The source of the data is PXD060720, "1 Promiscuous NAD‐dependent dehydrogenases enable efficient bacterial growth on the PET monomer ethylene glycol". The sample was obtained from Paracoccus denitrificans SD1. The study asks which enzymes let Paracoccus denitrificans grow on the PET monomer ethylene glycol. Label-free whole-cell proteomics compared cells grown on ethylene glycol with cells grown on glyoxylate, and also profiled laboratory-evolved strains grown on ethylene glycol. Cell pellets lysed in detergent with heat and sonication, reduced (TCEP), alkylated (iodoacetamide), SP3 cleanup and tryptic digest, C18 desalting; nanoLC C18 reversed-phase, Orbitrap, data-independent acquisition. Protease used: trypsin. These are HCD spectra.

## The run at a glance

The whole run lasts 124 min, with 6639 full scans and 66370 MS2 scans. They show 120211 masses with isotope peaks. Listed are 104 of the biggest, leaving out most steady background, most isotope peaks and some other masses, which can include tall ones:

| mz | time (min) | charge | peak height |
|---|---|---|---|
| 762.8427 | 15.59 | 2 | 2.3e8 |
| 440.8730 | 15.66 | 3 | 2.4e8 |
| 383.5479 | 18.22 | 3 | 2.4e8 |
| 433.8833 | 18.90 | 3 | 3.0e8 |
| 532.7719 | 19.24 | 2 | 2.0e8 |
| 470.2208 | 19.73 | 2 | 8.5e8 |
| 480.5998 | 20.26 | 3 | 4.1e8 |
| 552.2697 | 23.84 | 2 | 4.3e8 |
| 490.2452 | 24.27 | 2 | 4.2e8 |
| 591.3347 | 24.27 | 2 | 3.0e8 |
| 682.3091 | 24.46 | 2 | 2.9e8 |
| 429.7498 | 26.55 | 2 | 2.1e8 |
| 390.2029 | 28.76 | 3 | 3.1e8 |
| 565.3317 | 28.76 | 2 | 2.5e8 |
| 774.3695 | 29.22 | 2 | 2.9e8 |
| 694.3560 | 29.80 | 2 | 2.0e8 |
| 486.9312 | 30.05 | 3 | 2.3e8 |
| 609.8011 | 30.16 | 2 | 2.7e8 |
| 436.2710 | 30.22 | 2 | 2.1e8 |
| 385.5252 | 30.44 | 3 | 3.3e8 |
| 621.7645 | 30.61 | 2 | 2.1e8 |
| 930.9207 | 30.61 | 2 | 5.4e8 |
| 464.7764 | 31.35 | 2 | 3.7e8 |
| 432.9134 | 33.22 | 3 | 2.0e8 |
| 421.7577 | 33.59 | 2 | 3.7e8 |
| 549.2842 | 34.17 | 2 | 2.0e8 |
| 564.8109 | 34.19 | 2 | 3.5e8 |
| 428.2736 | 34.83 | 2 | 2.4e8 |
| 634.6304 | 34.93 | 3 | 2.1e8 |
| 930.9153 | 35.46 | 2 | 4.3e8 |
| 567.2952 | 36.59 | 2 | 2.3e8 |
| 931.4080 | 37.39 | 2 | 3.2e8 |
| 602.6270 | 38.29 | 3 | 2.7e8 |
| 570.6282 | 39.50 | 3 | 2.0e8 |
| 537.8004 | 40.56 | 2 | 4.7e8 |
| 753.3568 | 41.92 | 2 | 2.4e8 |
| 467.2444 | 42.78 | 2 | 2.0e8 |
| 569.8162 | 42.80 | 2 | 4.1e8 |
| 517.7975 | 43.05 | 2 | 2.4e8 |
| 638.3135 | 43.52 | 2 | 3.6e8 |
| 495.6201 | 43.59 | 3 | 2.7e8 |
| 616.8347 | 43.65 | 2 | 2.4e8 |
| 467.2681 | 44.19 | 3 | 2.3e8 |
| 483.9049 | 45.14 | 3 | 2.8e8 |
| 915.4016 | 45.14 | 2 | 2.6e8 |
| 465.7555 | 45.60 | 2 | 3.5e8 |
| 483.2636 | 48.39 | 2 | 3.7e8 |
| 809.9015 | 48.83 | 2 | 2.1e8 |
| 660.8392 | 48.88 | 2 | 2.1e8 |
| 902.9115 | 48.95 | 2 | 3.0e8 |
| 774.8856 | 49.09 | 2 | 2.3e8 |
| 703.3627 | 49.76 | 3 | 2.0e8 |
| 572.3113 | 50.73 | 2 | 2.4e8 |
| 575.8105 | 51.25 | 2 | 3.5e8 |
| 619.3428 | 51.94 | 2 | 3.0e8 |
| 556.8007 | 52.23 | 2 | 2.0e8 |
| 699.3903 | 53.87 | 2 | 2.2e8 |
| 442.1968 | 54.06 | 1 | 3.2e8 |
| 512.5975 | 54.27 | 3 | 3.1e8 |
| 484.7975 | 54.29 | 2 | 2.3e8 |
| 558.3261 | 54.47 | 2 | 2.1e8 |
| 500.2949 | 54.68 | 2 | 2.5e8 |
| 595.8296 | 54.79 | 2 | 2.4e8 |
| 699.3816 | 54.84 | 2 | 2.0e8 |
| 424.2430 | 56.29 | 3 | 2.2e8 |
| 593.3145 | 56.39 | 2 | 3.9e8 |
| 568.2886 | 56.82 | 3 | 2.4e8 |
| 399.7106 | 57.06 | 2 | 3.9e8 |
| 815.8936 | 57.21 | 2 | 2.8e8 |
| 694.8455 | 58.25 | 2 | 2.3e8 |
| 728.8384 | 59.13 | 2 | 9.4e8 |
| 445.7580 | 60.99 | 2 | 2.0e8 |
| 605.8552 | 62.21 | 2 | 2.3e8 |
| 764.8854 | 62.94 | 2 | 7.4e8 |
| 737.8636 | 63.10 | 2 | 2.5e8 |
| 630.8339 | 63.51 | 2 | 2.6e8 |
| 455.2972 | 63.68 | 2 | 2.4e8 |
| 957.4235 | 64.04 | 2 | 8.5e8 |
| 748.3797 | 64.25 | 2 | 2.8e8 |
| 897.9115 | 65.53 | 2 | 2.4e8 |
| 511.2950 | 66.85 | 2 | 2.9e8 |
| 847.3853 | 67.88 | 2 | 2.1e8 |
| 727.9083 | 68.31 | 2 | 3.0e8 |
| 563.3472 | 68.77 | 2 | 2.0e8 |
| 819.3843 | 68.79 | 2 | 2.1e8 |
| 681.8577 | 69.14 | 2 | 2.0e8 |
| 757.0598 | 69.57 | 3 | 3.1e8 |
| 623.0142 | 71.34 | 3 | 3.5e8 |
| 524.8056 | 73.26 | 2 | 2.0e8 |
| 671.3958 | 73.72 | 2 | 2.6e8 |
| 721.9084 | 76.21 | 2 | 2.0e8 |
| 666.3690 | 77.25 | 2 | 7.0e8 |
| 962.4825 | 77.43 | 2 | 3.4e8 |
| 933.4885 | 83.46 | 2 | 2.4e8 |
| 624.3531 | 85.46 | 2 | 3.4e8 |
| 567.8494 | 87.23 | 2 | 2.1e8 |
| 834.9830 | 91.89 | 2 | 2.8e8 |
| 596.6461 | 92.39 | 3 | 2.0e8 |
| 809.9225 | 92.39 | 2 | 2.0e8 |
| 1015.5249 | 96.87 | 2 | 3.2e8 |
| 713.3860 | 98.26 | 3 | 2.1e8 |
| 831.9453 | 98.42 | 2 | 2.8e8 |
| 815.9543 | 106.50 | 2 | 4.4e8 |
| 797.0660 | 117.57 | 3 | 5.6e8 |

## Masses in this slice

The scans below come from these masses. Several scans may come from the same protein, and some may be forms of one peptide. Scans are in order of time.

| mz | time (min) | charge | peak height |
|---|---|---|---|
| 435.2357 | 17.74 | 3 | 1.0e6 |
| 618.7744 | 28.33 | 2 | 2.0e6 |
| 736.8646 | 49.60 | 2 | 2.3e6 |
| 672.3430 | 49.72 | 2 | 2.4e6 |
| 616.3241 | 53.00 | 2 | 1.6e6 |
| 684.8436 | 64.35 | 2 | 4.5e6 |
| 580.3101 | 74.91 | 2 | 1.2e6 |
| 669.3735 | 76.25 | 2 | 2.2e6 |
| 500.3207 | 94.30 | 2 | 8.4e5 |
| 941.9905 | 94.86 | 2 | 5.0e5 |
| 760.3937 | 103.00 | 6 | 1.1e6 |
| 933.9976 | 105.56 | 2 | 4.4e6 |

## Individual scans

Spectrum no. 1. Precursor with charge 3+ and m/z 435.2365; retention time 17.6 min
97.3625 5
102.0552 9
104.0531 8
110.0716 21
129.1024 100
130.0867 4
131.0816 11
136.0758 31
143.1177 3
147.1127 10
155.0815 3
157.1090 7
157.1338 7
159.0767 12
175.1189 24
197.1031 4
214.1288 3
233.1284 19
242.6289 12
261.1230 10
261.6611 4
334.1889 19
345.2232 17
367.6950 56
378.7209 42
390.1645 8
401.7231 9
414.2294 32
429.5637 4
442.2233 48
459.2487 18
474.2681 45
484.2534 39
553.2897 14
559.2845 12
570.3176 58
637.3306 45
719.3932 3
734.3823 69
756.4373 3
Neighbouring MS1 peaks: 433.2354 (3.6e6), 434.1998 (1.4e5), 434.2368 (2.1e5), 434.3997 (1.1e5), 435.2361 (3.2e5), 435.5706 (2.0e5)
Peptide candidates:
* RGPMKPYEVAR 99%
From: Amino acid/amide ABC transporter ATP-binding protein 1, HAAT family (Pden_0049, A1AY22)
What each peak is:
imm(E)	102.0552
imm(M)	104.0531
imm(Y)	136.0758
GP internal	155.0815
y1-H2O	157.1090
y1	175.1189
b2-NH3	197.1031
b2	214.1288
PY-CO internal	233.1284
PY internal	261.1230
b6++	334.1889
y3	345.2232
y6++	367.6950
PYE internal	390.1645
a4	414.2294
parent-NH3+++	429.5637
b4	442.2233
y4	474.2681
b5-NH3	553.2897
b5	570.3176
y5	637.3306
y6	734.3823

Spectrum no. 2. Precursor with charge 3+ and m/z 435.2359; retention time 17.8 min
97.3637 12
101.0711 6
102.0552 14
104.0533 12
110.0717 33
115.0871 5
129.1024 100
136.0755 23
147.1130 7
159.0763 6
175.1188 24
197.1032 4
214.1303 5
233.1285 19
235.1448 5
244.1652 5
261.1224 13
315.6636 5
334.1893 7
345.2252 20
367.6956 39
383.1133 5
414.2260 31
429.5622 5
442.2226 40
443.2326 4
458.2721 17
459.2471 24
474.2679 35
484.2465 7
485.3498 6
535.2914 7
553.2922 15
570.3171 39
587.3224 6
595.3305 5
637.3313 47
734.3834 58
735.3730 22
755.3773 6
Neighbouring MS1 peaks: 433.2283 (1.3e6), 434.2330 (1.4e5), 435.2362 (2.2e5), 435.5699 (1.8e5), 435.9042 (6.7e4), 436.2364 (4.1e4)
The same precursor as scan 1 and at about the same time. Recurring here: that scan's b5, b6++, y1, y3, y4, y5, y6 and y6++.
Peptide candidates:
* RGPMKPYEVAR 99%
From: Amino acid/amide ABC transporter ATP-binding protein 1, HAAT family (Pden_0049, A1AY22)
What each peak is:
imm(E)	102.0552
imm(M)	104.0533
imm(Y)	136.0755
y1	175.1188
b2-NH3	197.1032
b2	214.1303
PY-CO internal	233.1285
PY internal	261.1224
b6++	334.1893
y3	345.2252
y6++	367.6956
a4	414.2260
parent-NH3+++	429.5622
b4	442.2226
y4	474.2679
b5-NH3	553.2922
b5	570.3171
y5	637.3313
y6	734.3834

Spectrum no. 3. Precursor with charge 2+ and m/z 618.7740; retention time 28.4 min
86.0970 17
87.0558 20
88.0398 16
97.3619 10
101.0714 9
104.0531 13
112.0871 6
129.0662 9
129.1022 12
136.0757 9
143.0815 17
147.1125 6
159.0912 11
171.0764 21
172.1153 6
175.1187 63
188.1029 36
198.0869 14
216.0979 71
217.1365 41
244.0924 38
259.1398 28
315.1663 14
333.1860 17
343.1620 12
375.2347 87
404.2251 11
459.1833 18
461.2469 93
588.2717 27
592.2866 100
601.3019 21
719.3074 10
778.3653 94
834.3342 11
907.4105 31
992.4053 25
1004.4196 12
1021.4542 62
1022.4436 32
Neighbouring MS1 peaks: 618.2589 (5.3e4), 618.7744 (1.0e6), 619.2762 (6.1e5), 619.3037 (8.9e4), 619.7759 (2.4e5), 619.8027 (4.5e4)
Peptide candidates:
* NTNEWMGASAR 99%
From: Polyhydroxyalkanoate depolymerase, intracellular (Pden_0957, A1B0M4)
What each peak is:
a1	87.0558
GA-CO internal	101.0714
imm(M)	104.0531
imm(R-NH3)	112.0871
GA internal	129.0662
imm(W)	159.0912
y1	175.1187
a2	188.1029
b2-H2O	198.0869
b2	216.0979
NE internal	244.0924
y3	333.1860
y4	404.2251
b4	459.1833
y5	461.2469
y6	592.2866
y7	778.3653
y8	907.4105
y9-NH3	1004.4196
y9	1021.4542

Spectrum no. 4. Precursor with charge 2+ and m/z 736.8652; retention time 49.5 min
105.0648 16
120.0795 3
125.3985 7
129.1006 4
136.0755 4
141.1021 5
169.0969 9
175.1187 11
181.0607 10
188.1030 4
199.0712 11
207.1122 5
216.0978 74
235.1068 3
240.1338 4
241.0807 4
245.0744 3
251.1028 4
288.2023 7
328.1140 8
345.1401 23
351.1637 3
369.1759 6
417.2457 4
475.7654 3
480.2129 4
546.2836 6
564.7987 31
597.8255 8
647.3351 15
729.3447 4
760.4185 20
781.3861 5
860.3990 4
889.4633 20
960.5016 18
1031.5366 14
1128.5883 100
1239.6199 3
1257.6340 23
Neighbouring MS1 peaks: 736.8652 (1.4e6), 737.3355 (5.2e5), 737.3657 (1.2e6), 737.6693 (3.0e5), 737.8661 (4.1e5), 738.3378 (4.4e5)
Peptide candidates:
* SQEPAAELTEEIR 99%
From: DUF484 family protein (Pden_2500, A1B4Z3)
What each peak is:
PA-CO internal	141.1021
PA internal	169.0969
y1	175.1187
a2	188.1030
b2-NH3	199.0712
b2	216.0978
PAA internal	240.1338
y2	288.2023
b3-NH3	328.1140
b3	345.1401
EPAA internal	369.1759
y3	417.2457
y4	546.2836
y10++	564.7987
y5	647.3351
y6	760.4185
y7	889.4633
y8	960.5016
y9	1031.5366
y10	1128.5883
y11-H2O	1239.6199
y11	1257.6340

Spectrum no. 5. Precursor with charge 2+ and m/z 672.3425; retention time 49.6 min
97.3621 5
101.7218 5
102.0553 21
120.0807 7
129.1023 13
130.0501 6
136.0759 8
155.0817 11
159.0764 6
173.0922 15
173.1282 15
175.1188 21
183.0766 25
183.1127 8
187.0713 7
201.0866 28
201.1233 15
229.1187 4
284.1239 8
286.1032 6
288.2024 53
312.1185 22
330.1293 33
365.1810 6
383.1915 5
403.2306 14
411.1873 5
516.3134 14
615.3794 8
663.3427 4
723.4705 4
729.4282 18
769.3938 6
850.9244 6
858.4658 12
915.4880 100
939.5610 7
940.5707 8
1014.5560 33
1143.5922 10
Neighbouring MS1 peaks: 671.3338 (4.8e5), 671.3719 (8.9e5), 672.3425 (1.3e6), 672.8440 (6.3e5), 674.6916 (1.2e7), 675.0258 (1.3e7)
Peptide candidates:
* EAEVGENVIDIR 99%
From: DUF484 family protein (Pden_2500, A1B4Z3)
What each peak is:
a1	102.0553
GE-CO internal	159.0764
a2	173.0922
y1	175.1188
b2-H2O	183.0766
GE internal	187.0713
b2	201.0866
EV-CO internal	201.1233
EV internal	229.1187
y2	288.2024
b3-H2O	312.1185
b3	330.1293
y3	403.2306
b4-H2O	411.1873
y4	516.3134
y5	615.3794
parent-H2O++	663.3427
y6	729.4282
y7	858.4658
y8	915.4880
y9	1014.5560
y10	1143.5922

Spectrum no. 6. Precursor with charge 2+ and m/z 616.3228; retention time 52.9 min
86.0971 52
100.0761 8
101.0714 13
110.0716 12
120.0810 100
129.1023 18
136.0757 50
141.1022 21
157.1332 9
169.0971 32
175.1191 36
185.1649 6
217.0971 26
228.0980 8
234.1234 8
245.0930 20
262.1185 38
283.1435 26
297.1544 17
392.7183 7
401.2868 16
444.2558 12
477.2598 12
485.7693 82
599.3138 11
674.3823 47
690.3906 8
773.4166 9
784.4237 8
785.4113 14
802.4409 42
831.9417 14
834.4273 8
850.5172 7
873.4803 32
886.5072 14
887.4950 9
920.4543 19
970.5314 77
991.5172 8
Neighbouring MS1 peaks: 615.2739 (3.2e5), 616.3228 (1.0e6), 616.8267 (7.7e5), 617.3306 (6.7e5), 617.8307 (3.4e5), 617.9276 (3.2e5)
Peptide candidates:
* FNPAQGTDLLR 99%
From: DUF484 family protein (Pden_2500, A1B4Z3)
What each peak is:
imm(L/I)	86.0971
imm(Q)	101.0714
imm(F)	120.0810
PA-CO internal	141.1022
PA internal	169.0971
y1	175.1191
a2	234.1234
b2-NH3	245.0930
b2	262.1185
PAQ internal	297.1544
y7-H2O++	392.7183
y3	401.2868
y9-NH3++	477.2598
y9++	485.7693
y6	674.3823
y7-H2O	784.4237
y7-NH3	785.4113
y7	802.4409
y8	873.4803
y9	970.5314

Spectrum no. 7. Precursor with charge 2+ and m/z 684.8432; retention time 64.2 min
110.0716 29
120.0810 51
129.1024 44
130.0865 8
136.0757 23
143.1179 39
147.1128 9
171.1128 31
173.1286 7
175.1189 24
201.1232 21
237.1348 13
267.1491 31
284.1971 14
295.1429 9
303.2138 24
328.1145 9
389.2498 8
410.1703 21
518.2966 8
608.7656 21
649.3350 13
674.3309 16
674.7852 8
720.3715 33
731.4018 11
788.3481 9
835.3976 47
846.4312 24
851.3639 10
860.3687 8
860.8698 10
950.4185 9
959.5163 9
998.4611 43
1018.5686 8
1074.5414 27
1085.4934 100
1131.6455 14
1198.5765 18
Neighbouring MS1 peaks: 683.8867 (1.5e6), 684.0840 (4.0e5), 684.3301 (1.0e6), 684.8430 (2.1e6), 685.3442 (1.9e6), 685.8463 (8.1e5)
Peptide candidates:
* GIISYDAMETIR 99%
From: Polyhydroxyalkanoate depolymerase, intracellular (Pden_0957, A1B0M4)
What each peak is:
imm(Y)	136.0757
a2	143.1179
b2	171.1128
IS-CO internal	173.1286
y1	175.1189
IS internal	201.1232
b3	284.1971
y3	389.2498
y4	518.2966
y5	649.3350
y6	720.3715
y7	835.3976
y8	998.4611
y9	1085.4934
y10	1198.5765
Further peaks fit a co-eluting peptide: FFDIDEIADKR, charge 2, m/z 684.84; its peaks: b2 295.1429, y2 303.2138, b3 410.1703, y6 731.4018, y7 846.4312, y8 959.5163, y9 1074.5414

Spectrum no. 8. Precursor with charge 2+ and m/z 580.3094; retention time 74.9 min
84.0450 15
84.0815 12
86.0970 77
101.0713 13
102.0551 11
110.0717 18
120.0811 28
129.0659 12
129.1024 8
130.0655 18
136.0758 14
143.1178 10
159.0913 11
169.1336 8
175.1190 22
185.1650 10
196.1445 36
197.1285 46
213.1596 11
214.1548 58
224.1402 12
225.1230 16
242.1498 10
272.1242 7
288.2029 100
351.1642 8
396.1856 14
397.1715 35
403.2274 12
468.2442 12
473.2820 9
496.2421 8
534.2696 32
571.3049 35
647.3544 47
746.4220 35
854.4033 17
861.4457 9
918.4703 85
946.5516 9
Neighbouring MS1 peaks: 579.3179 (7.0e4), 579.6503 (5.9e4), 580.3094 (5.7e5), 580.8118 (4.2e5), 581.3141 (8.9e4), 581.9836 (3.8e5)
Peptide candidates:
* QIGDVLMDLR 99%
From: Amino acid/amide ABC transporter ATP-binding protein 1, HAAT family (Pden_0049, A1AY22)
What each peak is:
imm(Q-NH3)	84.0450
imm(L/I)	86.0970
a1	101.0713
y1	175.1190
VL-CO internal	185.1650
VL internal	213.1596
a2	214.1548
b2-H2O	224.1402
b2-NH3	225.1230
b2	242.1498
GDV internal	272.1242
y2	288.2029
b4-H2O	396.1856
b4-NH3	397.1715
y3	403.2274
b5-NH3	496.2421
y4	534.2696
parent-H2O++	571.3049
y5	647.3544
y6	746.4220
b8-H2O	854.4033
y7	861.4457
y8	918.4703

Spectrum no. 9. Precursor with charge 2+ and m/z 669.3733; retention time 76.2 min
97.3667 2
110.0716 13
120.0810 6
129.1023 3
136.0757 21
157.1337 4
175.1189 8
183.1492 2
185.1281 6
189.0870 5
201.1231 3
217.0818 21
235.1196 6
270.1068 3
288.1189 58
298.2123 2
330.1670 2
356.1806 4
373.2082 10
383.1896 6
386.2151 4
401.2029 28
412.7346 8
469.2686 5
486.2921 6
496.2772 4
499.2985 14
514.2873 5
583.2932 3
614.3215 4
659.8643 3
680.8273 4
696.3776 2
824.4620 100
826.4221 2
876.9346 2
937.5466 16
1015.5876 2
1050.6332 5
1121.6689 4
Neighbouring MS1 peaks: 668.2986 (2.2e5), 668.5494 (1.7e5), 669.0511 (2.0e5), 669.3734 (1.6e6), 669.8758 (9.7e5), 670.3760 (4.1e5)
Peptide candidates:
* SEALLPIDLGPGR 99%
From: DUF484 family protein (Pden_2500, A1B4Z3)
What each peak is:
AL-CO internal	157.1337
y1	175.1189
AL internal	185.1281
a2	189.0870
b2	217.0818
b3-H2O	270.1068
b3	288.1189
ALL internal	298.2123
a4	373.2082
b4-H2O	383.1896
y4	386.2151
b4	401.2029
y8++	412.7346
a5	486.2921
b5-H2O	496.2772
y5	499.2985
b5	514.2873
y6	614.3215
y8	824.4620
y9	937.5466
y10	1050.6332
y11	1121.6689

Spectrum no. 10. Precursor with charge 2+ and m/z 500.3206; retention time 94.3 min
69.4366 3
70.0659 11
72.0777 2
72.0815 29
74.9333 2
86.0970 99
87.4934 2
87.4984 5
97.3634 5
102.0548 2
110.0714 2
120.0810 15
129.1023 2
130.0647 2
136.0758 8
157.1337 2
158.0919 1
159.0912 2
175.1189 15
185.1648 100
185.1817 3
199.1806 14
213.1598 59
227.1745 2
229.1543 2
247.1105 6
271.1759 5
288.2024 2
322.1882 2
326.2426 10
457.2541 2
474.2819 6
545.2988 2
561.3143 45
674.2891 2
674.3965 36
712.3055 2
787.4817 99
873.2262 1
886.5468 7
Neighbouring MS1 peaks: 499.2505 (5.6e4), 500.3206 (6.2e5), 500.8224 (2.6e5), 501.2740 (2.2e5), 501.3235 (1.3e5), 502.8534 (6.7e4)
Peptide candidates:
* LVLISWLR 99%
From: DUF484 family protein (Pden_2500, A1B4Z3)
What each peak is:
imm(V)	72.0815
imm(L/I)	86.0970
y1-NH3	158.0919
imm(W)	159.0912
y1	175.1189
a2	185.1648
LI-CO internal	199.1806
b2	213.1598
LI internal	227.1745
y2-NH3	271.1759
y2	288.2024
b3	326.2426
y3-NH3	457.2541
y3	474.2819
y4	561.3143
y5	674.3965
y6	787.4817
y7	886.5468

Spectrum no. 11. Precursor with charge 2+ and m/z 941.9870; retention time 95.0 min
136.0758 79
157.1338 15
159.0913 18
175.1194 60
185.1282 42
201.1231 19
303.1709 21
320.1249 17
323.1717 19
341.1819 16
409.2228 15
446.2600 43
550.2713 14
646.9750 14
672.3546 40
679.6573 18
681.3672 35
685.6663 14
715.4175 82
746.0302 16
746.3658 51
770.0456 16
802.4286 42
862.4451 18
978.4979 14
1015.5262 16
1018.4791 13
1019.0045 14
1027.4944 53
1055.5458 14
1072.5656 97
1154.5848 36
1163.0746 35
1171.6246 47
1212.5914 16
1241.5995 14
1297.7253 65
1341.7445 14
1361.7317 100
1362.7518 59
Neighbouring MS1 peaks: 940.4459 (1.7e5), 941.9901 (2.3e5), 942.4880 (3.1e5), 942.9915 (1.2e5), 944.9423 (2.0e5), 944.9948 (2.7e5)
Peptide candidates:
* ALSSYPAFALM(ox)PNPLFK 90%
From: Polyhydroxyalkanoate depolymerase, intracellular (Pden_0957, A1B0M4)
What each peak is:
imm(Y)	136.0758
a2	157.1338
b2	185.1282
b4-H2O	341.1819
y12++	681.3672
y6	715.4175
y7	862.4451
y12-CH4SO	1297.7253
y12	1361.7317

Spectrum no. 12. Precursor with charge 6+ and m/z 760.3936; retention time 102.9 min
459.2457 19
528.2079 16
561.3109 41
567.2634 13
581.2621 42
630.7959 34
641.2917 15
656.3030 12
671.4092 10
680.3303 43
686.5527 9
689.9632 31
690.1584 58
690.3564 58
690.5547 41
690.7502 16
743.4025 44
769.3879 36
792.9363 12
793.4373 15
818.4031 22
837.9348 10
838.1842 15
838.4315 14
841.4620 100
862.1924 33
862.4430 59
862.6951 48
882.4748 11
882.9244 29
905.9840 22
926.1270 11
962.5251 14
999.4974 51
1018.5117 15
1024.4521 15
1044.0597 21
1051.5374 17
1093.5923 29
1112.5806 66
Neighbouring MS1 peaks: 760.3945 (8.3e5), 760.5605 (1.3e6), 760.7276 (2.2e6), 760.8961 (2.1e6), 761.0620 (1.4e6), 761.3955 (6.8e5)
Peptide candidates:
* MVIKPDWEIPPVVSEDGQDHVVYIEPVIERPFGDLVHFR 90%
From: Polyhydroxyalkanoate depolymerase, intracellular (Pden_0957, A1B0M4)
What each peak is:
y3	459.2457
PDWE internal	528.2079
y14+++	561.3109
PDWEI internal	641.2917
y12++	743.4025
y13++	792.9363
y13++ M+1	793.4373
y14++	841.4620
y15++	905.9840
y16++	962.5251
b8	999.4974
y26+++	1018.5117
y17++	1044.0597
y27+++	1051.5374
y18++	1093.5923
b9	1112.5806

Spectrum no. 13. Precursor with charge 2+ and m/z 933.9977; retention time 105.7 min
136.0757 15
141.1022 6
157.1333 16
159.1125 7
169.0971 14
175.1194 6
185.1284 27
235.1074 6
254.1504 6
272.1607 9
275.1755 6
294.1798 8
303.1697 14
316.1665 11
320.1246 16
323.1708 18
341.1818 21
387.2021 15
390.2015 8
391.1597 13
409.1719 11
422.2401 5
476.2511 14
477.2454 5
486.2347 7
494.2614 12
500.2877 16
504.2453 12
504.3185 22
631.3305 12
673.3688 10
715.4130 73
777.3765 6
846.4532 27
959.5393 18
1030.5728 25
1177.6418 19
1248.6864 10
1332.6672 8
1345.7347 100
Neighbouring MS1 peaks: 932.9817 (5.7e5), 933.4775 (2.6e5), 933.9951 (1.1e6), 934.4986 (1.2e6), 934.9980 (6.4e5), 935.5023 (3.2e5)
Relative to scan 11, the neutral mass is about 15.98 Da lighter. Shared peaks include that scan's b2 and y6. Shifted by that mass, divided by the ion's charge: scan 11's y7 to 846.4532, y12 to 1345.7347, y12++ to 673.3688.
Peptide candidates:
* ALSSYPAFALMPNPLFK 99%
From: Polyhydroxyalkanoate depolymerase, intracellular (Pden_0957, A1B0M4)
What each peak is:
imm(Y)	136.0757
PA-CO internal	141.1022
a2	157.1333
PA internal	169.0971
b2	185.1284
b3-H2O	254.1504
b3	272.1607
y2	294.1798
PAF internal	316.1665
b4-H2O	341.1818
PAFA internal	387.2021
PNPL internal	422.2401
PAFAL internal	500.2877
b5-H2O	504.2453
y4	504.3185
PAFALM internal	631.3305
y12++	673.3688
y6	715.4130
y7	846.4532
y8	959.5393
y9	1030.5728
y10	1177.6418
y11	1248.6864
y12	1345.7347

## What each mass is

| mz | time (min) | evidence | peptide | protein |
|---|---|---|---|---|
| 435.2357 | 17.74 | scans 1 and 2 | RGPMKPYEVAR | Amino acid/amide ABC transporter ATP-binding protein 1, HAAT family (A1AY22) |
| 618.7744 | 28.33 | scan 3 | NTNEWMGASAR | Polyhydroxyalkanoate depolymerase, intracellular (A1B0M4) |
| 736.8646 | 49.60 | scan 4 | SQEPAAELTEEIR | DUF484 family protein (A1B4Z3) |
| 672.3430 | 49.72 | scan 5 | EAEVGENVIDIR | DUF484 family protein (A1B4Z3) |
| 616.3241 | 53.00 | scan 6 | FNPAQGTDLLR | DUF484 family protein (A1B4Z3) |
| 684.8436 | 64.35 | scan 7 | GIISYDAMETIR | Polyhydroxyalkanoate depolymerase, intracellular (A1B0M4) |
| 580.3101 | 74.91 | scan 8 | QIGDVLMDLR | Amino acid/amide ABC transporter ATP-binding protein 1, HAAT family (A1AY22) |
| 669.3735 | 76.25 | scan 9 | SEALLPIDLGPGR | DUF484 family protein (A1B4Z3) |
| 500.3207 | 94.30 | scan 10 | LVLISWLR | DUF484 family protein (A1B4Z3) |
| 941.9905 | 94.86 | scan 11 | ALSSYPAFALM(ox)PNPLFK | Polyhydroxyalkanoate depolymerase, intracellular (A1B0M4) |
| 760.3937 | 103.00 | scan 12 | MVIKPDWEIPPVVSEDGQDHVVYIEPVIERPFGDLVHFR | Polyhydroxyalkanoate depolymerase, intracellular (A1B0M4) |
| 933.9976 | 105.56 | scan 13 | ALSSYPAFALMPNPLFK | Polyhydroxyalkanoate depolymerase, intracellular (A1B0M4) |

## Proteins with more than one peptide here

- Scans 1, 2 and 8: 2 peptides of Amino acid/amide ABC transporter ATP-binding protein 1, HAAT family (Pden_0049, A1AY22). These scans cover residues 12-21 and 81-91 of its 269 residues.
- Scans 3, 7, 11, 12 and 13: 4 peptides of Polyhydroxyalkanoate depolymerase, intracellular (Pden_0957, A1B0M4). These scans cover residues 9-48 and 64-102 of its 447 residues.
- Scans 4, 5, 6, 9 and 10: 5 peptides of DUF484 family protein (Pden_2500, A1B4Z3). These scans cover residues 2-14, 39-50, 183-195, 210-220 and 228-235 of its 236 residues.